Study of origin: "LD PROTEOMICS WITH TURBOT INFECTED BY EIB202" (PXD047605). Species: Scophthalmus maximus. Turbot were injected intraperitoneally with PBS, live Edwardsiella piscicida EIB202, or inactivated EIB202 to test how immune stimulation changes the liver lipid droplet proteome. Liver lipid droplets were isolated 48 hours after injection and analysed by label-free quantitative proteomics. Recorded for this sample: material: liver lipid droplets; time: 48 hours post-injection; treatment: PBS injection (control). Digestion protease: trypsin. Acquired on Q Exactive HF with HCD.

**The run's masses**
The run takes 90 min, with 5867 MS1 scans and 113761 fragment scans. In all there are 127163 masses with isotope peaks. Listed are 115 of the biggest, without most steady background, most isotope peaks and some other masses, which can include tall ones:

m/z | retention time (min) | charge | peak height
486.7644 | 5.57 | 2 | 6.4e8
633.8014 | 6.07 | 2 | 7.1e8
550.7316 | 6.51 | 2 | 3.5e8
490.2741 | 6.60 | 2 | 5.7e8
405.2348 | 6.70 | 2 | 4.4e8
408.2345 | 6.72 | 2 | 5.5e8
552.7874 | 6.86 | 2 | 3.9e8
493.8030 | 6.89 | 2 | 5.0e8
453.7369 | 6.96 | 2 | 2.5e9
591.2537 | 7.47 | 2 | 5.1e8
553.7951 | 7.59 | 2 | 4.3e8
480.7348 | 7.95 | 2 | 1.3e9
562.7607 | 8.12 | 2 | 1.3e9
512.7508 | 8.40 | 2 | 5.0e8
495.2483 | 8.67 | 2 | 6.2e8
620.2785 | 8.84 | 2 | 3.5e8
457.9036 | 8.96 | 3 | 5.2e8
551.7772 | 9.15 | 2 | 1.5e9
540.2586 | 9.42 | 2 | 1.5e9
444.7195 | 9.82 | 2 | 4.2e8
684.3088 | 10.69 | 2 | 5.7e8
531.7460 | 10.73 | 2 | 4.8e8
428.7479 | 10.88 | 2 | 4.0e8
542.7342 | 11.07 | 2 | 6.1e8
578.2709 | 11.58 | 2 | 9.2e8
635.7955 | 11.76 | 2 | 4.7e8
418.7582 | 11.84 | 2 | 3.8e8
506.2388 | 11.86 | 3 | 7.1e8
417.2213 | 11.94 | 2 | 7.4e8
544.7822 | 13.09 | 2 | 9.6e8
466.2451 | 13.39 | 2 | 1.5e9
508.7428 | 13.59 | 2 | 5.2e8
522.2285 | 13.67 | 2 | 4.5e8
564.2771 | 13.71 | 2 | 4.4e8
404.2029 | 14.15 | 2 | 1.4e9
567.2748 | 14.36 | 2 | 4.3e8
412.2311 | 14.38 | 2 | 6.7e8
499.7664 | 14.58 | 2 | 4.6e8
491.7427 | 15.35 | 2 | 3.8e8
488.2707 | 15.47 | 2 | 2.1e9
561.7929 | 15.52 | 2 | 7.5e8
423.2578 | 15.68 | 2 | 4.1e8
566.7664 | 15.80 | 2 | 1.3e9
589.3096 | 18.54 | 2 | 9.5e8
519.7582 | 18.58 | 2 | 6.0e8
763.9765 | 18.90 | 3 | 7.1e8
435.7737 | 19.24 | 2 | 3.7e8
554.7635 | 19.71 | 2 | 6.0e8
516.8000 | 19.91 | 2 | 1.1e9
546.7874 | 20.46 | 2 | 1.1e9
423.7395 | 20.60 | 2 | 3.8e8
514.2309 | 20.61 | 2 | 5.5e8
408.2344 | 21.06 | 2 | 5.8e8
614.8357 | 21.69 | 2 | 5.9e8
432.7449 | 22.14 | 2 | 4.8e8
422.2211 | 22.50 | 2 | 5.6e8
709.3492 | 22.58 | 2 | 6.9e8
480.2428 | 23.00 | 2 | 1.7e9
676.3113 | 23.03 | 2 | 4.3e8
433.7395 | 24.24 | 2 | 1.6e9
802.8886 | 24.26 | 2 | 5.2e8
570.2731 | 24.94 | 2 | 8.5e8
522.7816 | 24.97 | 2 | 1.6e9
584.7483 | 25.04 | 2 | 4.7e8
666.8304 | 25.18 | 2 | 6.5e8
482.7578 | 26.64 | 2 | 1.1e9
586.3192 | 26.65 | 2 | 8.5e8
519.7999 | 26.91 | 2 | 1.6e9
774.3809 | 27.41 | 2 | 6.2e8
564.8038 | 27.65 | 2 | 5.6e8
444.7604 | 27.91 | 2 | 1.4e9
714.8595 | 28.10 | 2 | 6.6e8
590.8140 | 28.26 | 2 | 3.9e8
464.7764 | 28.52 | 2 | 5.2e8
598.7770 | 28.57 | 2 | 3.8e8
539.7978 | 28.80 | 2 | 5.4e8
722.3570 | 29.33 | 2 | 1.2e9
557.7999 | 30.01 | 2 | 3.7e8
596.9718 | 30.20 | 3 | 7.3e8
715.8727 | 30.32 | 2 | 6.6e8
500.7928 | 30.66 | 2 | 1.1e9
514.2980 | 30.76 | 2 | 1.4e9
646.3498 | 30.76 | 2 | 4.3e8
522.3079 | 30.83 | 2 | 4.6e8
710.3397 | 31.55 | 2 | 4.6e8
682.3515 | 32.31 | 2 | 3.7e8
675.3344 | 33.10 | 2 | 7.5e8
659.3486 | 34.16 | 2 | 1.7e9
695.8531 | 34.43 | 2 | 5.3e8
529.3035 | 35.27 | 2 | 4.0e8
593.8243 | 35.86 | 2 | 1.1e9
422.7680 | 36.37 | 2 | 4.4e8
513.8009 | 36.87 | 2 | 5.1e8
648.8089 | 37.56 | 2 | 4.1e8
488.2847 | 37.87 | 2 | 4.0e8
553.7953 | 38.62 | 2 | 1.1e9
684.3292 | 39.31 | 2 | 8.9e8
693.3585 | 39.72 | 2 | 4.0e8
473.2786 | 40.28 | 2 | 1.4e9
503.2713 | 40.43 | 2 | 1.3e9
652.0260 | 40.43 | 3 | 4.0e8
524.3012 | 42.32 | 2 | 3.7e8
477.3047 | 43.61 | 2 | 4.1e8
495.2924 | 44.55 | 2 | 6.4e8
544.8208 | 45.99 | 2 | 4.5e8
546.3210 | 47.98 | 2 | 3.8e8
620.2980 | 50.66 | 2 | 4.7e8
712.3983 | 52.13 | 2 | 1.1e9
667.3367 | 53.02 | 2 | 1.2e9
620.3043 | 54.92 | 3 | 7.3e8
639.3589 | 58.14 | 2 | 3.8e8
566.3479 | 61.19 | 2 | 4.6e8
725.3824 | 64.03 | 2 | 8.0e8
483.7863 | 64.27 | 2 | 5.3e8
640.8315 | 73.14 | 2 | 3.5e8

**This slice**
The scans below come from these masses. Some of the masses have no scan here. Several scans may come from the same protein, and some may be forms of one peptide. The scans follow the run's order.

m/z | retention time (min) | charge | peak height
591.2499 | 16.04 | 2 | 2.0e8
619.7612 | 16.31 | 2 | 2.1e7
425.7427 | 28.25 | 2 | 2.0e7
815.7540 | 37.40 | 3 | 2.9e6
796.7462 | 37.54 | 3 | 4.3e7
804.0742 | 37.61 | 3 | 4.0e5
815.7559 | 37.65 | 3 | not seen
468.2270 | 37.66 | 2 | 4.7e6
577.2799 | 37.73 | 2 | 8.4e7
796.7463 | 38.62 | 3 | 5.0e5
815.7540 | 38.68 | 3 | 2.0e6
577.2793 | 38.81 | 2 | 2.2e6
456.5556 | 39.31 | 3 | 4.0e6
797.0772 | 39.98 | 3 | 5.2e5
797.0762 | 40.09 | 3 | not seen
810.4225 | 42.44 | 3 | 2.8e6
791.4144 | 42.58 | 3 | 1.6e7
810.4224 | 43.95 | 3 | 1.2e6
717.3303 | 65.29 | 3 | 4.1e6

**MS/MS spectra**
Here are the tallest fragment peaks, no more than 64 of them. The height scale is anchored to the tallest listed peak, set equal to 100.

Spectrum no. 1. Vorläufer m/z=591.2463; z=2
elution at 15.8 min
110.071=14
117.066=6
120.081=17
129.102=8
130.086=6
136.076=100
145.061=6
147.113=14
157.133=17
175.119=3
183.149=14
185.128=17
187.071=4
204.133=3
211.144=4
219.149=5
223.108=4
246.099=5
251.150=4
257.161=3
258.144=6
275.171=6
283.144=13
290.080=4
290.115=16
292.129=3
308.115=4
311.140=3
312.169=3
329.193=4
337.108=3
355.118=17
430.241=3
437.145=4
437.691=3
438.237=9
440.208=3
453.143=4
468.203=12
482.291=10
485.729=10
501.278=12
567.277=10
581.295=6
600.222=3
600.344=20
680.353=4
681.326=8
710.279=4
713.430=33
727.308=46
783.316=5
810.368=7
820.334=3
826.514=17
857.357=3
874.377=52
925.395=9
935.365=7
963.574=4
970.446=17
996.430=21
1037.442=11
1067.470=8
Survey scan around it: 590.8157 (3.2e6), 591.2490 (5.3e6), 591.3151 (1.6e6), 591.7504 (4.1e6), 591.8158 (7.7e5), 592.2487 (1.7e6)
Peak assignments:
- imm Y, 136.076
- y6, 874.377
- y5, 727.308
- imm F, 120.081
- b3-H2O, 290.115
- y1, 147.113
- internal-YF-CO, 283.144
- y7, 1037.442
- y4, 567.277
- y3, 438.237
- y1-H2O, 129.102
- a2, 117.066
- b2, 145.061
- y1-NH3, 130.086
- y2, 275.171
- y2-NH3, 258.144
- internal-C[Carbamidomethyl]E, 290.080
- y5-NH3, 710.279
- internal-FC[Carbamidomethyl]E, 437.145
- internal-C[Carbamidomethyl]EY, 453.143
- y6²⁺, 437.691
- y6-NH3, 857.357
- y2-H2O, 257.161
- internal-YQ, 292.129
- internal-YF, 311.140
Candidates: {"GSYFC[Carbamidomethyl]EYQK": 0.90}
Protein: Soluble scavenger receptor cysteine-rich domain-containing protein SSC5D (SMAX5B_008157, A0A2U9CTD0)
Apparently also in the isolation window: GC[Carbamidomethyl]HLLVATPGR, 2+, precursor 590.82. Ions: y1 175.119, y3 329.193, b3 355.118, y4 430.241, b4 468.203, y5 501.278, y6 600.344, b6 680.353, y7 713.430, y8 826.514, y9 963.574

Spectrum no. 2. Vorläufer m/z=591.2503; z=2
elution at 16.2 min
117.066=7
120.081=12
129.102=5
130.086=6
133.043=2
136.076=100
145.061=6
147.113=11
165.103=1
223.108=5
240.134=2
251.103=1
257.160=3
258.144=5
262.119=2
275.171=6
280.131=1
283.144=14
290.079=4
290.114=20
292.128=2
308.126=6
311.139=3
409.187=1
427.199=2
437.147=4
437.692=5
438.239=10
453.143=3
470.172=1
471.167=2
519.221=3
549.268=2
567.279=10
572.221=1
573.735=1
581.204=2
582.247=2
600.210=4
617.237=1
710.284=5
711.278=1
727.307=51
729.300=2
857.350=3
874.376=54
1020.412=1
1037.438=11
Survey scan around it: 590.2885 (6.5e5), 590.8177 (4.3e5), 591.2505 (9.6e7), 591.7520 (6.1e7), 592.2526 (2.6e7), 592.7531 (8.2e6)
The same precursor as scan 1 and at about the same time. The peaks in common include that scan's y1, y2, y3, y4, y5, y6, y6²⁺ and y7.
Peak assignments:
- imm Y, 136.076
- y6, 874.376
- y5, 727.307
- b3-H2O, 290.114
- internal-YF-CO, 283.144
- imm F, 120.081
- y1, 147.113
- y7, 1037.438
- y4, 567.279
- y3, 438.239
- a2, 117.066
- y2, 275.171
- b2, 145.061
- y1-NH3, 130.086
- b3, 308.126
- y2-NH3, 258.144
- internal-SY-CO, 223.108
- y1-H2O, 129.102
- y5-NH3, 710.284
- y6²⁺, 437.692
- internal-FC[Carbamidomethyl]E, 437.147
- internal-C[Carbamidomethyl]E, 290.079
- internal-YFC[Carbamidomethyl]E, 600.210
- y2-H2O, 257.160
- internal-C[Carbamidomethyl]EY, 453.143
- y6-NH3, 857.350
- internal-YF, 311.139
- y7²⁺, 519.221
- internal-YQ, 292.128
- parent-H2O²⁺, 582.247
- imm C(cam), 133.043
- internal-C[Carbamidomethyl]EYQ, 581.204
- y4-H2O, 549.268
- internal-YFC[Carbamidomethyl], 471.167
- internal-SY, 251.103
- a3, 280.131
- y7-NH3, 1020.412
Candidates: {"GSYFC[Carbamidomethyl]EYQK": 0.99}
Protein: Soluble scavenger receptor cysteine-rich domain-containing protein SSC5D (SMAX5B_008157, A0A2U9CTD0)

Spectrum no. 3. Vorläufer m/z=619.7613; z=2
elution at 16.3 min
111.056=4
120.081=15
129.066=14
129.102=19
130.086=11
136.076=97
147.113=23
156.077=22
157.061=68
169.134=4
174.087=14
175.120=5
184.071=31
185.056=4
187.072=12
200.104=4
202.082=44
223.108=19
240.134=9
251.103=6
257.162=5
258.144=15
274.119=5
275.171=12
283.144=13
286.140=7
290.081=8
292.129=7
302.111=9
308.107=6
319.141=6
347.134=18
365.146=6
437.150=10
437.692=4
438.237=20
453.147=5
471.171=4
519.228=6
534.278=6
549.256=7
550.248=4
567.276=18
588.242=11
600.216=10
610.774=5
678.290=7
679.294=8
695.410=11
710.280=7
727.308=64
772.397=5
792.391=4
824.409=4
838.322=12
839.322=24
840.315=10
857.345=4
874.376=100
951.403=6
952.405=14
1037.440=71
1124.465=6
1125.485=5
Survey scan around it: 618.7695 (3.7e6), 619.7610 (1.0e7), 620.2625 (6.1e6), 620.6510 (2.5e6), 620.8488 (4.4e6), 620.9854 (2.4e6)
Compared with scan 2, the neutral mass is about 57.02 Da heavier. Recurring here: scan 2's y2, y3, y4, y5, y6, y6²⁺, y7 and y7²⁺. Shifted by that mass: scan 2's b2 to 202.082, b3 to 365.146.
Peak assignments:
- y6, 874.376
- imm Y, 136.076
- y7, 1037.440
- y5, 727.308
- b2, 202.082
- b2-H2O, 184.071
- y1, 147.113
- y3, 438.237
- internal-SY-CO, 223.108
- y1-H2O, 129.102
- b3-H2O, 347.134
- y4, 567.276
- imm F, 120.081
- y2-NH3, 258.144
- a2, 174.087
- y2, 275.171
- y1-NH3, 130.086
- internal-FC[Carbamidomethyl]E, 437.150
- internal-YFC[Carbamidomethyl]E, 600.216
- internal-C[Carbamidomethyl]E, 290.081
- y5-NH3, 710.280
- internal-YQ, 292.129
- internal-FC[Carbamidomethyl], 308.107
- internal-SY, 251.103
- b3, 365.146
- y7²⁺, 519.228
- y8, 1124.465
- y2-H2O, 257.162
- internal-C[Carbamidomethyl]EY, 453.147
- internal-YFC[Carbamidomethyl], 471.171
- y6²⁺, 437.692
- y4-NH3, 550.248
- y6-NH3, 857.345
Candidates: {"[Carbamidomethyl]-GSYFC[Carbamidomethyl]EYQK": 0.90}
Protein: Soluble scavenger receptor cysteine-rich domain-containing protein SSC5D (SMAX5B_008157, A0A2U9CTD0)

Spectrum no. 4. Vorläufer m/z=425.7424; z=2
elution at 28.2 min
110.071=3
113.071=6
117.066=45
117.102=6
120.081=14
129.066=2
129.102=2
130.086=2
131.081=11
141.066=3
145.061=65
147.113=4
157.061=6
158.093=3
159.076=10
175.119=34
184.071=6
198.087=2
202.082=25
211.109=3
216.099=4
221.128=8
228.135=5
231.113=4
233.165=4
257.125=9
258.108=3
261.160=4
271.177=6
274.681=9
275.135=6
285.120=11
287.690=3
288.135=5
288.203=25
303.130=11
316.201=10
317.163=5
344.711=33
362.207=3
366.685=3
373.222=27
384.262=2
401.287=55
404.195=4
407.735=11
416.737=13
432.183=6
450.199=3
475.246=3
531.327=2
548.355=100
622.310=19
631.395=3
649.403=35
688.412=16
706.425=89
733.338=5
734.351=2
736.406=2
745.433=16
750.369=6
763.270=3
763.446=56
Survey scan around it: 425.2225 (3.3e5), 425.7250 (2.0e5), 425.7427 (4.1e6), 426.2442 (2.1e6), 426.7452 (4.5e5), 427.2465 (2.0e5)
Peak assignments:
- y4, 548.355
- y6, 706.425
- b2, 145.061
- y7, 763.446
- y3, 401.287
- a2, 117.066
- y5, 649.403
- y1, 175.119
- y6-H2O²⁺, 344.711
- y7-H2O²⁺, 373.222
- b3, 202.082
- y2, 288.203
- y7-H2O, 745.433
- y6-H2O, 688.412
- imm F, 120.081
- parent-H2O²⁺, 416.737
- b4, 303.130
- internal-GT-CO, 131.081
- b4-H2O, 285.120
- y5-H2O²⁺, 316.201
- internal-GT, 159.076
- y4²⁺, 274.681
- b3-H2O, 184.071
- y2-NH3, 271.177
- b5-H2O, 432.183
- a4, 275.135
- internal-FL-CO, 233.165
- internal-FL, 261.160
- internal-GGT, 216.099
- internal-TFL, 362.207
- internal-GT-H2O, 141.066
- y1-NH3, 158.093
- y5-H2O, 631.395
- b5, 450.199
- internal-GGT-H2O, 198.087
- y3-NH3, 384.262
- y4-NH3, 531.327
Candidates: {"SGGTFLLR": 0.99}
Protein: Soluble scavenger receptor cysteine-rich domain-containing protein SSC5D (SMAX5B_008157, A0A2U9CTD0)

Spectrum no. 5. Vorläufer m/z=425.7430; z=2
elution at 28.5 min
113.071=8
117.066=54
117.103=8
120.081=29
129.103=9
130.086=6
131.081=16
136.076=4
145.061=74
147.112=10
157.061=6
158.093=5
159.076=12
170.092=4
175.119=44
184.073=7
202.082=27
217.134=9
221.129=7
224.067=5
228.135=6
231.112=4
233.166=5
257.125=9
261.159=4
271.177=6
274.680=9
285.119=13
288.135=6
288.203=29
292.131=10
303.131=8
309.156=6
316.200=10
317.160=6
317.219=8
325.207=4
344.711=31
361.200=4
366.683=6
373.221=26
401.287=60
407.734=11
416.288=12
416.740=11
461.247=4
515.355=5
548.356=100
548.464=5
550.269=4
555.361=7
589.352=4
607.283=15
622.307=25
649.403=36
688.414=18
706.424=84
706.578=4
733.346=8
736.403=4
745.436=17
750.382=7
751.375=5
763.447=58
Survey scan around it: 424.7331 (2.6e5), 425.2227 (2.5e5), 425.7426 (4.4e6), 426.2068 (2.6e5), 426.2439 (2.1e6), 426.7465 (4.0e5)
The same precursor as scan 4 and at about the same time. Recurring here: that scan's y1, y2, y3, y4, y4²⁺, y5, y6 and y7.
Peak assignments:
- y4, 548.356
- y6, 706.424
- b2, 145.061
- y3, 401.287
- y7, 763.447
- a2, 117.066
- y1, 175.119
- y5, 649.403
- y6-H2O²⁺, 344.711
- imm F, 120.081
- y2, 288.203
- b3, 202.082
- y7-H2O²⁺, 373.221
- y6-H2O, 688.414
- y7-H2O, 745.436
- internal-GT-CO, 131.081
- b4-H2O, 285.119
- internal-GT, 159.076
- parent-H2O²⁺, 416.740
- y5-H2O²⁺, 316.200
- y4²⁺, 274.680
- b4, 303.131
- b3-H2O, 184.073
- y2-NH3, 271.177
- internal-FL-CO, 233.166
- y1-NH3, 158.093
- internal-FL, 261.159
- y5²⁺, 325.207
Candidates: {"SGGTFLLR": 0.99}
Protein: Soluble scavenger receptor cysteine-rich domain-containing protein SSC5D (SMAX5B_008157, A0A2U9CTD0)

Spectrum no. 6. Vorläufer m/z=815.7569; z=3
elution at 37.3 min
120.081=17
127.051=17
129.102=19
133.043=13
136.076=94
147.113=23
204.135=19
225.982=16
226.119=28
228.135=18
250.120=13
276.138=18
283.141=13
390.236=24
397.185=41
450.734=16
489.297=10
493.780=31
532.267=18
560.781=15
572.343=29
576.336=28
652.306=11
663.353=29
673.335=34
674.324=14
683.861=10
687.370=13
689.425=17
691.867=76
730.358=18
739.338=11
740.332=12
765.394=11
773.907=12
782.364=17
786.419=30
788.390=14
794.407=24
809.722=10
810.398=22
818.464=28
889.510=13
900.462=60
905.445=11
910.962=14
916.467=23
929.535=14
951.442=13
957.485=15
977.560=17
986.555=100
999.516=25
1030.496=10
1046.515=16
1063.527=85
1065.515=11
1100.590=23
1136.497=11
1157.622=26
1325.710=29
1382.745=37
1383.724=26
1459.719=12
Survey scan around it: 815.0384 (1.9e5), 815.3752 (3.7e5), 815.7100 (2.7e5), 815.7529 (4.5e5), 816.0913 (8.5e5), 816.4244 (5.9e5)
Peak assignments: none
Candidates: no reliable match

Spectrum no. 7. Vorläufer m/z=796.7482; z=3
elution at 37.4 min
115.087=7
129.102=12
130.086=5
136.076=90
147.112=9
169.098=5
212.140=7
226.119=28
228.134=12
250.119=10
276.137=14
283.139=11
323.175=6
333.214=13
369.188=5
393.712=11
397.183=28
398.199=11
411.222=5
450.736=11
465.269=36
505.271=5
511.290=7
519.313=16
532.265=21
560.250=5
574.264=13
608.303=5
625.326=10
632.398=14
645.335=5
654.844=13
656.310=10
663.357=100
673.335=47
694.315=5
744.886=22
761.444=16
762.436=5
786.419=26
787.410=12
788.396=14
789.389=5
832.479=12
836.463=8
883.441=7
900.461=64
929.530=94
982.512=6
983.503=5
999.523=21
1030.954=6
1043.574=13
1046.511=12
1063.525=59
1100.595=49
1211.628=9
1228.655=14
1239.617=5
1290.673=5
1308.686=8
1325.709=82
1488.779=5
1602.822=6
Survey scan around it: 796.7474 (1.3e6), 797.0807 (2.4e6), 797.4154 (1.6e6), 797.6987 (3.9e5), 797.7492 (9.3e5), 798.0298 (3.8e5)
Peak assignments:
- y13²⁺, 663.357
- y9, 929.530
- imm Y, 136.076
- y13, 1325.709
- b8, 900.461
- b9, 1063.525
- y11, 1100.595
- b6, 673.335
- y9²⁺, 465.269
- internal-PQ, 226.119
- internal-PQGN, 397.183
- b7, 786.419
- y14²⁺, 744.886
- b9²⁺, 532.265
- y19-H2O²⁺, 999.523
- y7, 761.444
- y5, 519.313
- y12, 1228.655
- b2, 276.137
- y6, 632.398
- y13-NH3²⁺, 654.844
- y10, 1043.574
- y3, 333.214
- b5, 574.264
- y1-H2O, 129.102
- y8, 832.479
- internal-IN, 228.134
- b7²⁺, 393.712
- internal-PQG, 283.139
- b8²⁺, 450.736
- internal-PSNVIN, 625.326
- b6-NH3, 656.310
- y12-NH3, 1211.628
- y1, 147.112
- b8-CH4SO, 836.463
- y13-NH3, 1308.686
- internal-PSNVI, 511.290
- b2-CH4SO, 212.140
- b8-NH3, 883.441
- y15, 1602.822
- a6, 645.335
- internal-PA, 169.098
- y14, 1488.779
- y1-NH3, 130.086
- internal-PAEL, 411.222
Candidates: {"KM[Oxidation]PSNVINYPQGNPAELSVSVK": 0.99}
Protein: Soluble scavenger receptor cysteine-rich domain-containing protein SSC5D (SMAX5B_008157, A0A2U9CTD0)

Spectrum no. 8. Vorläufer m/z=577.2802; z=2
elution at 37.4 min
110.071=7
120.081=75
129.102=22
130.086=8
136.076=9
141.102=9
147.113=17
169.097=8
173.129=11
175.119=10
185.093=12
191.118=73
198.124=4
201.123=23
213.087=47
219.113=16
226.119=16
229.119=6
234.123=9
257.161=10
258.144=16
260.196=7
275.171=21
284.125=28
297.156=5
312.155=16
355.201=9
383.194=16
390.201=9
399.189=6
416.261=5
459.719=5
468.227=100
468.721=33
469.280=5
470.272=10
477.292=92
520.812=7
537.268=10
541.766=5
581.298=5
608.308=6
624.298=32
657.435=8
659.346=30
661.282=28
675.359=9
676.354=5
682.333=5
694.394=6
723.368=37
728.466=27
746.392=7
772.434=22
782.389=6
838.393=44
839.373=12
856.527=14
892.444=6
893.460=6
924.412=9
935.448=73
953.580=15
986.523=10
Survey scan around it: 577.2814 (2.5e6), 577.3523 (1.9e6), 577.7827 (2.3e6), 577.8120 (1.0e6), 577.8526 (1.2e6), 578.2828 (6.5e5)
Peak assignments:
- y8²⁺, 468.227
- imm F, 120.081
- a2, 191.118
- y8, 935.448
- internal-PD, 213.087
- y7, 838.393
- y6, 723.368
- y5, 624.298
- internal-PDVSFD, 661.282
- y1-H2O, 129.102
- y2, 275.171
- y1, 147.113
- internal-PDV, 312.155
- y2-NH3, 258.144
- b2, 219.113
- internal-PD-CO, 185.093
- y4, 537.268
- y2-H2O, 257.161
- y3, 390.201
- y1-NH3, 130.086
- internal-PDVS, 399.189
- y9²⁺, 541.766
- y8-NH3²⁺, 459.719
Candidates: {"AFPDVSFDQK": 0.99}
Protein: Soluble scavenger receptor cysteine-rich domain-containing protein SSC5D (SMAX5B_008157, A0A2U9CTD0)

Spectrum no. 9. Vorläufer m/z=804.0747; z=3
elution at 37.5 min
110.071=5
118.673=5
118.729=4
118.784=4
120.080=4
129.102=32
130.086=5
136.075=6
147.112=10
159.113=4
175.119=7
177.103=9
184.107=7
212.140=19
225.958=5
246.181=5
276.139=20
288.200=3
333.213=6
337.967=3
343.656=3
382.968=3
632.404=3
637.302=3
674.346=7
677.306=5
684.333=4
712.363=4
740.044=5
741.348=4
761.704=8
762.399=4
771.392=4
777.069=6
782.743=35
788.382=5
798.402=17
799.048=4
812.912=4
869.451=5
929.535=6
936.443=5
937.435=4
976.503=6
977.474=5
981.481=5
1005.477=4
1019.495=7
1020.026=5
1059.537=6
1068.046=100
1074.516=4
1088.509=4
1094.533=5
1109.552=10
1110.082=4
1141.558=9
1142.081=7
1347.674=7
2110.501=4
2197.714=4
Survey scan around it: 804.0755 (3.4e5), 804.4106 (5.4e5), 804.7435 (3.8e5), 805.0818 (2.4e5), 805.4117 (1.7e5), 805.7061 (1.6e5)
Peak assignments: none
Candidates: no reliable match

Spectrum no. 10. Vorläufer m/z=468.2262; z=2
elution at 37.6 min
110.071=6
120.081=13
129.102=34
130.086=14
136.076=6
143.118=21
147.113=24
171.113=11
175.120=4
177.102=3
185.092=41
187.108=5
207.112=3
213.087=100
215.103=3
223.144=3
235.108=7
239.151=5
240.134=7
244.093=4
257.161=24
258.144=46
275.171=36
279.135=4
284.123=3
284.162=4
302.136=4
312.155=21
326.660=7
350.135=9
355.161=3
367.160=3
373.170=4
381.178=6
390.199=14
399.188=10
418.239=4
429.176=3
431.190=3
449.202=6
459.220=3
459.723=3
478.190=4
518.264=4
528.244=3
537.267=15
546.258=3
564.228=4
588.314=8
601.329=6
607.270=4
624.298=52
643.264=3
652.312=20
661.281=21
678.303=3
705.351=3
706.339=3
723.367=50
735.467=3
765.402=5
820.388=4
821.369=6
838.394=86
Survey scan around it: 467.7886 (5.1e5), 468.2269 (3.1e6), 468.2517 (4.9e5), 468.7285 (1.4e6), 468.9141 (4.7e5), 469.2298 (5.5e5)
Against scan 8, the neutral mass is about 218.11 Da lighter. Shared peaks include that scan's y1, y2, y3, y4, y5, y6 and y7.
Peak assignments:
- b2, 213.087
- y7, 838.394
- y5, 624.298
- y6, 723.367
- y2-NH3, 258.144
- a2, 185.092
- y2, 275.171
- y1-H2O, 129.102
- y1, 147.113
- y2-H2O, 257.161
- b3, 312.155
- b6, 661.281
- y4, 537.267
- y1-NH3, 130.086
- y3, 390.199
- imm F, 120.081
- b4, 399.188
- internal-SFD, 350.135
- internal-SF, 235.108
- y7-NH3, 821.369
- b4-H2O, 381.178
- internal-DVSF, 449.202
- internal-VS, 187.108
- internal-SFDQ, 478.190
- internal-DVS, 302.136
- a3, 284.162
- y5-NH3, 607.270
- internal-DQ, 244.093
- a5, 518.264
- y7-H2O, 820.388
- y3-NH3, 373.170
- b5, 546.258
- b5-H2O, 528.244
- parent-H2O²⁺ isotope, 459.723
- internal-SF-CO, 207.112
- y6-NH3, 706.339
- internal-DVS-H2O, 284.123
- parent-H2O²⁺, 459.220
- y6-H2O, 705.351
- internal-DV, 215.103
Candidates: {"PDVSFDQK": 0.99}
Protein: Soluble scavenger receptor cysteine-rich domain-containing protein SSC5D (SMAX5B_008157, A0A2U9CTD0)

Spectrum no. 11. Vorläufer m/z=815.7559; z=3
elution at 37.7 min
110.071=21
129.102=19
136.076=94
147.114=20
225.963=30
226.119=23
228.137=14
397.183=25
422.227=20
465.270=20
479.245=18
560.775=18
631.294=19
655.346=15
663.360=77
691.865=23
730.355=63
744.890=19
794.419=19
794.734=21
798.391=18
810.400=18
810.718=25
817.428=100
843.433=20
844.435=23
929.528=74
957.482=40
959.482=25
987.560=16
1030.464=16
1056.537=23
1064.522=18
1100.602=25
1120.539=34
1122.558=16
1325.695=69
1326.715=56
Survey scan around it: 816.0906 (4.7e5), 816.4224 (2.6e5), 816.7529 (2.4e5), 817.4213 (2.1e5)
Peak assignments:
- imm Y, 136.076
- y13²⁺, 663.360
- y9, 929.528
- y13, 1325.695
- b6, 730.355
- b8, 957.482
- b9, 1120.539
- internal-PQGN, 397.183
- y11, 1100.602
- internal-PQ, 226.119
- y1, 147.114
- b7, 843.433
- y9²⁺, 465.270
- b7²⁺, 422.227
- b5, 631.294
- y14²⁺, 744.890
- y1-H2O, 129.102
- parent-CH4SO³⁺, 794.419
- b8²⁺, 479.245
- b9²⁺, 560.775
- b14-H2O²⁺, 798.391
- internal-IN, 228.137
Candidates: {"[Carbamidomethyl]-KM[Oxidation]PSNVINYPQGNPAELSVSVK": 0.30}
Protein: Soluble scavenger receptor cysteine-rich domain-containing protein SSC5D (SMAX5B_008157, A0A2U9CTD0), if the peptide is right

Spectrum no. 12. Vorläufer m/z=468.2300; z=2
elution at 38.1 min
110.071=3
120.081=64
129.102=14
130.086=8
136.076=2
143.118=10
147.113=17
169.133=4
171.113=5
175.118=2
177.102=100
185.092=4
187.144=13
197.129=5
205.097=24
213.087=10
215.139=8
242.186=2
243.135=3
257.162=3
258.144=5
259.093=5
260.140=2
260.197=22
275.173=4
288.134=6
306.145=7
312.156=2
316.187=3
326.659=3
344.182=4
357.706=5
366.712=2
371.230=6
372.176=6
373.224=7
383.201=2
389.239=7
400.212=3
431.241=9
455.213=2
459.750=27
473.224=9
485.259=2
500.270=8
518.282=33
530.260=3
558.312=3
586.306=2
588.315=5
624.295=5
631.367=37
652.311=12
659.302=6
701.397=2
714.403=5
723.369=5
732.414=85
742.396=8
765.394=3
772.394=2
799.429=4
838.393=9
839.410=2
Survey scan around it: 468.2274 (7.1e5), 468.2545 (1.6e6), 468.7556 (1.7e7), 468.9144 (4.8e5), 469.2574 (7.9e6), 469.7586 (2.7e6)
The same precursor as scan 10 and at about the same time. Recurring here: scan 10's b2, b3, y1, y2, y5, y6 and y7.
Peak assignments:
- imm F, 120.081
- y1, 147.113
- y1-H2O, 129.102
- b2, 213.087
- y7, 838.393
- y1-NH3, 130.086
- y5, 624.295
- y2-NH3, 258.144
- y6, 723.369
- y2, 275.173
- a2, 185.092
- y2-H2O, 257.162
- b3, 312.156
Candidates: {"PDVSFDQK": 0.80}
Protein: Soluble scavenger receptor cysteine-rich domain-containing protein SSC5D (SMAX5B_008157, A0A2U9CTD0), if the peptide is right

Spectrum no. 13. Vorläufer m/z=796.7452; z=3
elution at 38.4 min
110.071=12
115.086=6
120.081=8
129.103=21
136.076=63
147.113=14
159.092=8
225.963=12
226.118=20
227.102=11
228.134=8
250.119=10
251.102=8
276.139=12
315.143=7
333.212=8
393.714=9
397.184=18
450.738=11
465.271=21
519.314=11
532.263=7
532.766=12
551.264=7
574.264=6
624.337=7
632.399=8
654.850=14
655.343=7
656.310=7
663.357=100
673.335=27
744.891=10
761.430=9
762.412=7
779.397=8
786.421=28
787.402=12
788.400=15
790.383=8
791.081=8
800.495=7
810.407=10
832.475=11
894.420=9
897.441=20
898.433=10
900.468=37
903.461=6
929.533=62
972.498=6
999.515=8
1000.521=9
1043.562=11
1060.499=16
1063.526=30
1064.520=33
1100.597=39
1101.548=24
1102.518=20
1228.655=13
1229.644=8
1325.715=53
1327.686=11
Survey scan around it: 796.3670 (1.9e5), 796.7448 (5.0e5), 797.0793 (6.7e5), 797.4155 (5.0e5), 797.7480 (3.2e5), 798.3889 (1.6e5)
Same precursor as scan 7. Shared peaks include scan 7's y9, y9²⁺, y10, y11, y12, y13, y13²⁺ and y14²⁺.
Peak assignments:
- y13²⁺, 663.357
- imm Y, 136.076
- y9, 929.533
- y13, 1325.715
- y11, 1100.597
- b8, 900.468
- b9 isotope, 1064.520
- b9, 1063.526
- b7, 786.421
- b6, 673.335
- y1-H2O, 129.103
- y9²⁺, 465.271
- internal-PQ, 226.118
- internal-PQGN, 397.184
- y1, 147.113
- y13-NH3²⁺, 654.850
- y12, 1228.655
- b2, 276.139
- y8, 832.475
- y10, 1043.562
- y5, 519.314
- b8²⁺, 450.738
- y14²⁺, 744.891
- b7²⁺, 393.714
- internal-IN, 228.134
- y3, 333.212
- parent-NH3³⁺, 791.081
- y6, 632.399
- y19-H2O²⁺, 999.515
- b6-NH3, 656.310
- b9²⁺, 532.263
- b5, 574.264
Candidates: {"KM[Oxidation]PSNVINYPQGNPAELSVSVK": 0.99}
Protein: Soluble scavenger receptor cysteine-rich domain-containing protein SSC5D (SMAX5B_008157, A0A2U9CTD0)

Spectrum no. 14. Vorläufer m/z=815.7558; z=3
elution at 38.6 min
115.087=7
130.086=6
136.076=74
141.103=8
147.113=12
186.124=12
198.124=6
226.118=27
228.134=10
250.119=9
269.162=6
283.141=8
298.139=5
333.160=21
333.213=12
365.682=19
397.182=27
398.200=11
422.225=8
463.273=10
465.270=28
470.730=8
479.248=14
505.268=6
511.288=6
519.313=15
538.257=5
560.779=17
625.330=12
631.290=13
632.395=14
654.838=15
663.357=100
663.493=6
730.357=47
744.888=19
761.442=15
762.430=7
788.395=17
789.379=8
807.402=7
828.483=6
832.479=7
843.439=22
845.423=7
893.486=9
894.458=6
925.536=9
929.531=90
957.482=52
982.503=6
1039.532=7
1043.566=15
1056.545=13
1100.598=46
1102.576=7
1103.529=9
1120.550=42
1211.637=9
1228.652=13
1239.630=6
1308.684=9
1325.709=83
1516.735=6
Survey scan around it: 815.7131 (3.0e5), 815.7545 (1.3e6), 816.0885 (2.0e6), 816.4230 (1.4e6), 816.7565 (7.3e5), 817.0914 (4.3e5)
Compared with scan 7, the neutral mass is about 57.02 Da heavier. Shared peaks include that scan's y9, y9²⁺, y10, y11, y12, y13, y13²⁺ and y14²⁺. Shifted by that mass, divided by the ion's charge: that scan's b2 to 333.160, b5 to 631.290, b6 to 730.357, b7 to 843.439, b7²⁺ to 422.225.
Peak assignments:
- y13²⁺, 663.357
- y9, 929.531
- y13, 1325.709
- imm Y, 136.076
- b8, 957.482
- b6, 730.357
- y11, 1100.598
- b9, 1120.550
- y9²⁺, 465.270
- internal-PQGN, 397.182
- internal-PQ, 226.118
- b7, 843.439
- b2, 333.160
- y14²⁺, 744.888
- b6²⁺, 365.682
- b9²⁺, 560.779
- y5, 519.313
- y13-NH3²⁺, 654.838
- y10, 1043.566
- y7, 761.442
- b8²⁺, 479.248
- y6, 632.395
- y12, 1228.652
- b9-CH4SO, 1056.545
- b5, 631.290
- b1, 186.124
- y3, 333.213
- internal-PSNVIN, 625.330
- y1, 147.113
- internal-IN, 228.134
- b8-CH4SO, 893.486
- b4-H2O²⁺, 250.119
- y13-NH3, 1308.684
- b9-NH3, 1103.529
- y12-NH3, 1211.637
- b7²⁺, 422.225
- internal-PQG, 283.141
- b8-NH3²⁺, 470.730
- b14²⁺, 807.402
- y8, 832.479
- internal-PSNVI, 511.288
- internal-PQ-CO, 198.124
- b13, 1516.735
- b2-CH4SO, 269.162
- y1-NH3, 130.086
- internal-PAE, 298.139
Candidates: {"[Carbamidomethyl]-KM[Oxidation]PSNVINYPQGNPAELSVSVK": 0.80, "K[Carbamidomethyl]M[Oxidation]PSNVINYPQGNPAELSVSVK": 0.05}
Protein: Soluble scavenger receptor cysteine-rich domain-containing protein SSC5D (SMAX5B_008157, A0A2U9CTD0)

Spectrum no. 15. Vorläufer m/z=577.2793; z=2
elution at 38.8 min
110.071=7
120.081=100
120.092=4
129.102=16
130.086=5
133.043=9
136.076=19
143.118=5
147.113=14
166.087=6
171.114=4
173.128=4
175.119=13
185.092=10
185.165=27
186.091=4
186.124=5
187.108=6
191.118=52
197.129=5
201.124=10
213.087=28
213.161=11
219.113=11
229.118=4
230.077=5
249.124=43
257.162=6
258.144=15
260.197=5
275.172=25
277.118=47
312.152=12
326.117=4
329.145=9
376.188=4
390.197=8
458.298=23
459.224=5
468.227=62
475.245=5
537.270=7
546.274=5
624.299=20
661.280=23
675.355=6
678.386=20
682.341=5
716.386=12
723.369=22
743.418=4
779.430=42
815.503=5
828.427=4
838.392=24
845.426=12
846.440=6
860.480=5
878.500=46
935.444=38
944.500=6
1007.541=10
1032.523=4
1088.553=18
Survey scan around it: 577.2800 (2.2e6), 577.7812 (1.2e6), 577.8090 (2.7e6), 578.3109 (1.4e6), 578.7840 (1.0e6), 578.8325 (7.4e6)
Same precursor as scan 8. Recurring here: that scan's y2, y3, y4, y5, y6, y7, y8 and y8²⁺.
Peak assignments:
- imm F, 120.081
- y8²⁺, 468.227
- a2, 191.118
- y8, 935.444
- internal-PD, 213.087
- y2, 275.172
- y7, 838.392
- internal-PDVSFD, 661.280
- y6, 723.369
- y5, 624.299
- y1-H2O, 129.102
- y2-NH3, 258.144
- y1, 147.113
- b2, 219.113
- internal-PD-CO, 185.092
- y3, 390.197
- y4, 537.270
- internal-VS, 187.108
- y2-H2O, 257.162
- y8-H2O²⁺, 459.224
- y1-NH3, 130.086
Candidates: {"AFPDVSFDQK": 0.99}
Protein: Soluble scavenger receptor cysteine-rich domain-containing protein SSC5D (SMAX5B_008157, A0A2U9CTD0)

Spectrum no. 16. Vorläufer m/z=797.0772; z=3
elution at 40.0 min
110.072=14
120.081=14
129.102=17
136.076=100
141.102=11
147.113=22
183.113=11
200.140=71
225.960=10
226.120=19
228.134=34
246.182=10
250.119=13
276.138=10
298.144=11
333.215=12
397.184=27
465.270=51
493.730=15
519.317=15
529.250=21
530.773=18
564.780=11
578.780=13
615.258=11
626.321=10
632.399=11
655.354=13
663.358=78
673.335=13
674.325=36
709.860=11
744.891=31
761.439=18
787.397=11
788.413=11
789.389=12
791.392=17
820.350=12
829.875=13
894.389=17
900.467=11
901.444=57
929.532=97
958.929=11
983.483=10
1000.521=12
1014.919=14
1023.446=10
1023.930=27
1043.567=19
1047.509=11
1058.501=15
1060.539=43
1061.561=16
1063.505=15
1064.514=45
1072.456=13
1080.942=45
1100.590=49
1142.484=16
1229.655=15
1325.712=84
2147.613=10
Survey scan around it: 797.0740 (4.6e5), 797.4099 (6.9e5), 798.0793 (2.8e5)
Against scan 7, this peptide measures about 0.99 Da heavier. The peaks in common include that scan's y7, y9, y9²⁺, y10, y11, y13, y13²⁺ and y14²⁺. Shifted by that mass: that scan's b6 to 674.325, b7 to 787.397, b8 to 901.444, b9 to 1064.514.
Peak assignments:
- imm Y, 136.076
- y9, 929.532
- y13, 1325.712
- y13²⁺, 663.358
- internal-IN-CO, 200.140
- b8, 901.444
- y9²⁺, 465.270
- y11, 1100.590
- b9, 1064.514
- b6, 674.325
- internal-IN, 228.134
- y14²⁺, 744.891
- internal-PQGN, 397.184
- y1, 147.113
- y10, 1043.567
- internal-PQ, 226.120
- y7, 761.439
- y1-H2O, 129.102
- parent-NH3³⁺, 791.392
- y5, 519.317
- b20-H2O²⁺, 1063.505
- y3, 333.215
- y19-NH3²⁺, 1000.521
- y6, 632.399
- b7, 787.397
- b2, 276.138
- y2, 246.182
Candidates: {"KM[Oxidation]PSN[Deamidated]VINYPQGNPAELSVSVK": 0.70, "KM[Oxidation]PSNVIN[Deamidated]YPQGNPAELSVSVK": 0.20}
Protein: Soluble scavenger receptor cysteine-rich domain-containing protein SSC5D (SMAX5B_008157, A0A2U9CTD0)

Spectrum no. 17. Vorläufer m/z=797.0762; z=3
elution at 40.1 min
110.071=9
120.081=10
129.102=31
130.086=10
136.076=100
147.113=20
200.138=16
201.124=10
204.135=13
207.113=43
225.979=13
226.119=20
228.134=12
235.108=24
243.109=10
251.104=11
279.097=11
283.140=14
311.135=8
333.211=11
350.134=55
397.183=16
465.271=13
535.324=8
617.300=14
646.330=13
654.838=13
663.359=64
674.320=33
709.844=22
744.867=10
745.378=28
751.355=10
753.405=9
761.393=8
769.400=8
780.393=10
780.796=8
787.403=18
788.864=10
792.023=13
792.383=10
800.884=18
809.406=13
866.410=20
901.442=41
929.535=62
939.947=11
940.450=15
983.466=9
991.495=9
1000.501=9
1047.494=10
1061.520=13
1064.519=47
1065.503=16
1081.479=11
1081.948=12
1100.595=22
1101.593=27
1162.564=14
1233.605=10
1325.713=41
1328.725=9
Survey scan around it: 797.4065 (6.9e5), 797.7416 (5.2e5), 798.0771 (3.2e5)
Relative to scan 7, the neutral mass is about 0.98 Da heavier. The peaks in common include that scan's y1, y3, y9, y9²⁺, y11, y13 and y13²⁺. Shifted by that mass: scan 7's b6 to 674.320, b7 to 787.403, b8 to 901.442, b9 to 1064.519.
Peak assignments:
- imm Y, 136.076
- y13²⁺, 663.359
- y9, 929.535
- b9, 1064.519
- b8, 901.442
- y13, 1325.713
- b6, 674.320
- y1-H2O, 129.102
- y11 isotope, 1101.593
- y11, 1100.595
- y1, 147.113
- internal-PQ, 226.119
- b7, 787.403
- internal-PQGN, 397.183
- internal-IN-CO, 200.138
- internal-PQG, 283.140
- y9²⁺, 465.271
- y13-NH3²⁺, 654.838
- internal-IN, 228.134
- y3, 333.211
- y1-NH3, 130.086
- b9-NH3, 1047.494
- internal-LS, 201.124
- y19-NH3²⁺, 1000.501
- b7-H2O, 769.400
Candidates: {"KM[Oxidation]PSN[Deamidated]VINYPQGNPAELSVSVK": 0.80}
Protein: Soluble scavenger receptor cysteine-rich domain-containing protein SSC5D (SMAX5B_008157, A0A2U9CTD0), if the peptide is right

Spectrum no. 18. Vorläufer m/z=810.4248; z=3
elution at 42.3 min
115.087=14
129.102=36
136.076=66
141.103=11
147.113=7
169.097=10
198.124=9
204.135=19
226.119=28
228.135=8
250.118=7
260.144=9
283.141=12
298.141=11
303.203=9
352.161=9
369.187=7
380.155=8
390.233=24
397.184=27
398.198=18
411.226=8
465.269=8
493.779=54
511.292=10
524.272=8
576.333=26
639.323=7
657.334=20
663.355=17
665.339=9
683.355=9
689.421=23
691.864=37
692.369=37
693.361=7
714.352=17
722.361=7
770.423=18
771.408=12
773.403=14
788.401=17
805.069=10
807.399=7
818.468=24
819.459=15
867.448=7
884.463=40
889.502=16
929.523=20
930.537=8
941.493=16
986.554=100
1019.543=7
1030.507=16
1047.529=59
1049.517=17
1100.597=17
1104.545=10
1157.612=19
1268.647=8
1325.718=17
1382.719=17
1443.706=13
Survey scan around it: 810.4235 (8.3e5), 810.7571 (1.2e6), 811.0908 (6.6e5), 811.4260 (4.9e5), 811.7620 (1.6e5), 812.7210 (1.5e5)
Peak assignments: none
Candidates: not identified

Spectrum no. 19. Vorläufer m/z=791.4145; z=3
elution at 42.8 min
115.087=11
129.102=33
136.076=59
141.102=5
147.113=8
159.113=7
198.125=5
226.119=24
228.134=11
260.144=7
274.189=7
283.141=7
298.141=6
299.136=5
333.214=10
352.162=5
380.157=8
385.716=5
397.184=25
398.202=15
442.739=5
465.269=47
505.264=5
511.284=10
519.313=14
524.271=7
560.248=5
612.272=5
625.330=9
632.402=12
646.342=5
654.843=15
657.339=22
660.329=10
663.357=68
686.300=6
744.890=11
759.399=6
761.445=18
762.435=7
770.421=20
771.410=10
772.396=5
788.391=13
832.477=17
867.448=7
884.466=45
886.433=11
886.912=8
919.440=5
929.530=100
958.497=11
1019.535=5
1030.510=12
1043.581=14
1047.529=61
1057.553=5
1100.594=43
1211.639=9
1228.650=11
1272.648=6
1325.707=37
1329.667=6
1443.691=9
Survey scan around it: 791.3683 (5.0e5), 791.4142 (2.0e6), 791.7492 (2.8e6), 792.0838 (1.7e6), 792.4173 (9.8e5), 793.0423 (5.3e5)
Relative to scan 13, this peptide measures about 15.99 Da lighter. Shared peaks include scan 13's y9, y9²⁺, y10, y11, y12, y13, y13²⁺ and y14²⁺. Shifted by that mass, divided by the ion's charge: that scan's b2 to 260.144, b6 to 657.339, b7 to 770.421, b7²⁺ to 385.716, b8 to 884.466.
Peak assignments:
- y9, 929.530
- y13²⁺, 663.357
- b9, 1047.529
- imm Y, 136.076
- y9²⁺, 465.269
- b8, 884.466
- y11, 1100.594
- y13, 1325.707
- y1-H2O, 129.102
- internal-PQGN, 397.184
- internal-PQ, 226.119
- b6, 657.339
- b7, 770.421
- y7, 761.445
- y8, 832.477
- internal-PSNV, 398.202
- y13-NH3²⁺, 654.843
- y5, 519.313
- y10, 1043.581
- b9-NH3, 1030.510
- y6, 632.402
- internal-IN, 228.134
- y14²⁺, 744.890
- y12, 1228.650
- internal-PSNVI, 511.284
- y3, 333.214
- b13, 1443.691
- internal-PSNVIN, 625.330
- y12-NH3, 1211.639
- y1, 147.113
- internal-PQG, 283.141
- b2, 260.144
- b8-NH3, 867.448
- b9²⁺, 524.271
- internal-PAE, 298.141
- b11, 1272.648
- b12, 1329.667
- a9, 1019.535
- internal-PSN, 299.136
- b7²⁺, 385.716
- b8²⁺, 442.739
- internal-PQ-CO, 198.125
Candidates: {"KMPSNVINYPQGNPAELSVSVK": 0.99}
Protein: Soluble scavenger receptor cysteine-rich domain-containing protein SSC5D (SMAX5B_008157, A0A2U9CTD0)

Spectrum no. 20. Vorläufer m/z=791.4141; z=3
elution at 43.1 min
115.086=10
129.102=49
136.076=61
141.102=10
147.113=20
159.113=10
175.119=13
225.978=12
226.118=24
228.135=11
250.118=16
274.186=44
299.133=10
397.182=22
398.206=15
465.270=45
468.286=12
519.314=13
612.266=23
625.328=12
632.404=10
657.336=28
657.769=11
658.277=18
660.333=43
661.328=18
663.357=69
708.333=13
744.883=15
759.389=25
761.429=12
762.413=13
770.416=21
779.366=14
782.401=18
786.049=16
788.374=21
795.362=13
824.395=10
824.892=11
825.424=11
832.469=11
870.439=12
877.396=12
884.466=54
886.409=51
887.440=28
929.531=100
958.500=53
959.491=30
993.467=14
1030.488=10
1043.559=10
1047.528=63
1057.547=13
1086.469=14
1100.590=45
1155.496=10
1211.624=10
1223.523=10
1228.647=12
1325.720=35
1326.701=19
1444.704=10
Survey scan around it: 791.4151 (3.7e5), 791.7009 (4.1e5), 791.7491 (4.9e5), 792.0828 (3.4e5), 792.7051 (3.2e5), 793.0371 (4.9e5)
Same precursor as scan 19 and at about the same time. Shared peaks include that scan's y9, y9²⁺, y10, y11, y12, y13, y13²⁺ and y14²⁺.
Peak assignments:
- y9, 929.531
- y13²⁺, 663.357
- b9, 1047.528
- imm Y, 136.076
- b8, 884.466
- y1-H2O, 129.102
- y9²⁺, 465.270
- y11, 1100.590
- y13, 1325.720
- b6, 657.336
- internal-PQ, 226.118
- internal-PQGN, 397.182
- b7, 770.416
- y1, 147.113
- internal-PSNV, 398.206
- y14²⁺, 744.883
- y5, 519.314
- y12, 1228.647
- internal-PSNVIN, 625.328
- y7, 761.429
- internal-IN, 228.135
- y8, 832.469
- y6, 632.404
- y12-NH3, 1211.624
- internal-PSN, 299.133
- b9-NH3, 1030.488
- y10, 1043.559
Candidates: {"KMPSNVINYPQGNPAELSVSVK": 0.99}
Protein: Soluble scavenger receptor cysteine-rich domain-containing protein SSC5D (SMAX5B_008157, A0A2U9CTD0)

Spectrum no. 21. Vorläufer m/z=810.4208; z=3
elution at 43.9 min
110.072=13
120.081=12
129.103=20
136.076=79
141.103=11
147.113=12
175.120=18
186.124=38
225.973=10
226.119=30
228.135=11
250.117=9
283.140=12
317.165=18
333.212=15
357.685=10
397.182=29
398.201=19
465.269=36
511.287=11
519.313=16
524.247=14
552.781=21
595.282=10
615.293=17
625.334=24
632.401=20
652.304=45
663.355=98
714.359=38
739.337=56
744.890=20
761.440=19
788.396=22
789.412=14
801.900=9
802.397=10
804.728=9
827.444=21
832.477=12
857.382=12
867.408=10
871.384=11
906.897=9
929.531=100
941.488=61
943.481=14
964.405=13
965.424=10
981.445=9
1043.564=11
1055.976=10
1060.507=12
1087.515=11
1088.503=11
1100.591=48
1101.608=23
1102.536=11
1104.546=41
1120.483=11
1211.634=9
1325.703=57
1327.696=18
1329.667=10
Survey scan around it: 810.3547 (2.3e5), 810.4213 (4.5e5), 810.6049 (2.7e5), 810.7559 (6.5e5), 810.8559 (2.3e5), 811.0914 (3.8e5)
Against scan 19, this peptide measures about 57.02 Da heavier. Shared peaks include that scan's y8, y9, y9²⁺, y10, y11, y13, y13²⁺ and y14²⁺. Shifted by that mass: scan 19's b2 to 317.165, b6 to 714.359, b7 to 827.444, b8 to 941.488, b9 to 1104.546.
Peak assignments:
- y9, 929.531
- y13²⁺, 663.355
- imm Y, 136.076
- b8, 941.488
- y13, 1325.703
- y11, 1100.591
- b9, 1104.546
- b6, 714.359
- b1, 186.124
- y9²⁺, 465.269
- internal-PQ, 226.119
- internal-PQGN, 397.182
- internal-PSNVIN, 625.334
- b9²⁺, 552.781
- b7, 827.444
- y6, 632.401
- y1-H2O, 129.103
- y14²⁺, 744.890
- y7, 761.440
- internal-PSNV, 398.201
- b2, 317.165
- b5, 615.293
- y5, 519.313
- y3, 333.212
- internal-PQG, 283.140
- y8, 832.477
- y1, 147.113
- y10, 1043.564
- internal-PSNVI, 511.287
- b9-NH3, 1087.515
- internal-IN, 228.135
- y15²⁺ isotope, 802.397
- b6²⁺, 357.685
- b11, 1329.667
- y12-NH3, 1211.634
- y15²⁺, 801.900
Candidates: {"[Carbamidomethyl]-KMPSNVINYPQGNPAELSVSVK": 0.75, "K[Carbamidomethyl]MPSNVINYPQGNPAELSVSVK": 0.15}
Protein: Soluble scavenger receptor cysteine-rich domain-containing protein SSC5D (SMAX5B_008157, A0A2U9CTD0)

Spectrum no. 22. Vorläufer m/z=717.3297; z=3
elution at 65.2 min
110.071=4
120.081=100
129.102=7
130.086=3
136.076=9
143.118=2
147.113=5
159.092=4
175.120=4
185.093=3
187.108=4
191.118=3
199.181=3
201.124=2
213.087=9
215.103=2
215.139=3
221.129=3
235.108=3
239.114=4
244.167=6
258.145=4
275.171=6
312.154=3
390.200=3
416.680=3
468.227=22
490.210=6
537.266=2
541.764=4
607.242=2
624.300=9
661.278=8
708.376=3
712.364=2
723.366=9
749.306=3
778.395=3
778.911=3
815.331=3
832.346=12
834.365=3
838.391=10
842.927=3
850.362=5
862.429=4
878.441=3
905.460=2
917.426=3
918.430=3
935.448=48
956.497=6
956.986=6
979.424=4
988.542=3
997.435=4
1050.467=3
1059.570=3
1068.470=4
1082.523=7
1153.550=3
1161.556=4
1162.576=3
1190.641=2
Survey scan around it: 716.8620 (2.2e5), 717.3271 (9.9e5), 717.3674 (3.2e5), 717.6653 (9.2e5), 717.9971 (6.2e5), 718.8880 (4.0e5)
Against scan 8, the neutral mass is about 996.42 Da heavier. Recurring here: scan 8's y3, y4, y5, y6, y7, y8, y8²⁺ and y9²⁺.
Peak assignments:
- imm F, 120.081
- y8, 935.448
- y8²⁺, 468.227
- b8-H2O, 832.346
- y7, 838.391
- y6, 723.366
- y5, 624.300
- internal-PD, 213.087
- y1-H2O, 129.102
- y9, 1082.523
- y2, 275.171
- y1, 147.113
- b8, 850.362
- y2-NH3, 258.145
- b10, 1068.470
- y9²⁺, 541.764
- b9, 997.435
- b9-H2O, 979.424
- internal-VS, 187.108
- y10, 1153.550
- internal-PDV, 312.154
- y8-NH3, 918.430
- y3, 390.200
- b10-H2O, 1050.467
- internal-PD-CO, 185.093
- y1-NH3, 130.086
- b2, 235.108
- y8-H2O, 917.426
- b7, 749.306
- internal-DV, 215.103
- b5, 607.242
- y4, 537.266
Candidates: {"FSENEAATFAFPDVSFDQK": 0.99}
Protein: Soluble scavenger receptor cysteine-rich domain-containing protein SSC5D (SMAX5B_008157, A0A2U9CTD0)

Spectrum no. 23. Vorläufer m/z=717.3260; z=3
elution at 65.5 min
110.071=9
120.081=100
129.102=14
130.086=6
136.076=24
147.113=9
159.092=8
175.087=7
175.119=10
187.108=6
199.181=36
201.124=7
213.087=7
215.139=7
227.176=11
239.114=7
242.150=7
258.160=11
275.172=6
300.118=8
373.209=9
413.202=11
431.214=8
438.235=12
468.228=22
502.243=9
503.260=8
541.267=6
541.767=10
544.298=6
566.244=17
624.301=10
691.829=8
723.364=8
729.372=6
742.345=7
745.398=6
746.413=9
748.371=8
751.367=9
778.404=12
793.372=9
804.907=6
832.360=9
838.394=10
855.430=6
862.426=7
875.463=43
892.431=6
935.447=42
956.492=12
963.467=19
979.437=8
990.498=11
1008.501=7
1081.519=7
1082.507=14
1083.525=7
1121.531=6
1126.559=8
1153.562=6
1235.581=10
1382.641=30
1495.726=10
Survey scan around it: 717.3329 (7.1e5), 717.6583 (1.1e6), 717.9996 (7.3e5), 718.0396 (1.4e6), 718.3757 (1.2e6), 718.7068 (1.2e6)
The same precursor as scan 22 and at about the same time. The peaks in common include scan 22's y5, y6, y7, y8, y8²⁺, y9, y9²⁺ and y10.
Peak assignments:
- imm F, 120.081
- y8, 935.447
- y8²⁺, 468.228
- y9, 1082.507
- y1-H2O, 129.102
- y7, 838.394
- y5, 624.301
- y9²⁺, 541.767
- b8-H2O, 832.360
- y1, 147.113
- y6, 723.364
- y2, 275.172
- y1-NH3, 130.086
- y10, 1153.562
Candidates: {"FSENEAATFAFPDVSFDQK": 0.90}
Protein: Soluble scavenger receptor cysteine-rich domain-containing protein SSC5D (SMAX5B_008157, A0A2U9CTD0)
Apparently also in the isolation window: LLDTTLIFNMDPYGGKPEK, 3+, precursor 718.04. Ions: b2 227.176, y3 373.209, b5 544.298, y8 875.463, y10 1121.531, y11 1235.581, y12 1382.641, y13 1495.726

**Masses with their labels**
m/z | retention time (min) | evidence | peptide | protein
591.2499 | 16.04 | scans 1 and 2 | GSYFC[Carbamidomethyl]EYQK | Soluble scavenger receptor cysteine-rich domain-containing protein SSC5D (A0A2U9CTD0)
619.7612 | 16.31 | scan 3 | [Carbamidomethyl]-GSYFC[Carbamidomethyl]EYQK | Soluble scavenger receptor cysteine-rich domain-containing protein SSC5D (A0A2U9CTD0)
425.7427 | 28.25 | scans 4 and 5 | SGGTFLLR | Soluble scavenger receptor cysteine-rich domain-containing protein SSC5D (A0A2U9CTD0)
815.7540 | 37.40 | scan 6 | unknown | -
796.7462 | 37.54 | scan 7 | KM[Oxidation]PSNVINYPQGNPAELSVSVK | Soluble scavenger receptor cysteine-rich domain-containing protein SSC5D (A0A2U9CTD0)
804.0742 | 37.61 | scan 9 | unknown | -
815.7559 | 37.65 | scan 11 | [Carbamidomethyl]-KM[Oxidation]PSNVINYPQGNPAELSVSVK (only a guess) | Soluble scavenger receptor cysteine-rich domain-containing protein SSC5D (A0A2U9CTD0), if the peptide is right
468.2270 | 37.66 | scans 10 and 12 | PDVSFDQK | Soluble scavenger receptor cysteine-rich domain-containing protein SSC5D (A0A2U9CTD0)
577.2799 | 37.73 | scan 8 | AFPDVSFDQK | Soluble scavenger receptor cysteine-rich domain-containing protein SSC5D (A0A2U9CTD0)
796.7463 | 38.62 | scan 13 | KM[Oxidation]PSNVINYPQGNPAELSVSVK | Soluble scavenger receptor cysteine-rich domain-containing protein SSC5D (A0A2U9CTD0)
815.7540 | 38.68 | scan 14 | [Carbamidomethyl]-KM[Oxidation]PSNVINYPQGNPAELSVSVK (site uncertain) | Soluble scavenger receptor cysteine-rich domain-containing protein SSC5D (A0A2U9CTD0)
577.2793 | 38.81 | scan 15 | AFPDVSFDQK | Soluble scavenger receptor cysteine-rich domain-containing protein SSC5D (A0A2U9CTD0)
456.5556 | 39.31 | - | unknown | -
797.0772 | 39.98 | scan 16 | KM[Oxidation]PSN[Deamidated]VINYPQGNPAELSVSVK (site uncertain) | Soluble scavenger receptor cysteine-rich domain-containing protein SSC5D (A0A2U9CTD0)
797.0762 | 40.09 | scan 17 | KM[Oxidation]PSN[Deamidated]VINYPQGNPAELSVSVK (uncertain) | Soluble scavenger receptor cysteine-rich domain-containing protein SSC5D (A0A2U9CTD0), if the peptide is right
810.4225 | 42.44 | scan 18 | unknown | -
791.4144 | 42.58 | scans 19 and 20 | KMPSNVINYPQGNPAELSVSVK | Soluble scavenger receptor cysteine-rich domain-containing protein SSC5D (A0A2U9CTD0)
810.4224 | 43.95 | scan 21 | [Carbamidomethyl]-KMPSNVINYPQGNPAELSVSVK (site uncertain) | Soluble scavenger receptor cysteine-rich domain-containing protein SSC5D (A0A2U9CTD0)
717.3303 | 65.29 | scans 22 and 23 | FSENEAATFAFPDVSFDQK | Soluble scavenger receptor cysteine-rich domain-containing protein SSC5D (A0A2U9CTD0)

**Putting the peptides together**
- Scans 1, 2, 3, 4, 5, 7, 8, 10, 13, 14, 15, 16, 19, 20, 21, 22 and 23: 6 peptides of Soluble scavenger receptor cysteine-rich domain-containing protein SSC5D (SMAX5B_008157, A0A2U9CTD0). These scans cover residues 1205-1212 and 1223-1272 of its 1497 residues. Scans 11, 12 and 17 may belong here too.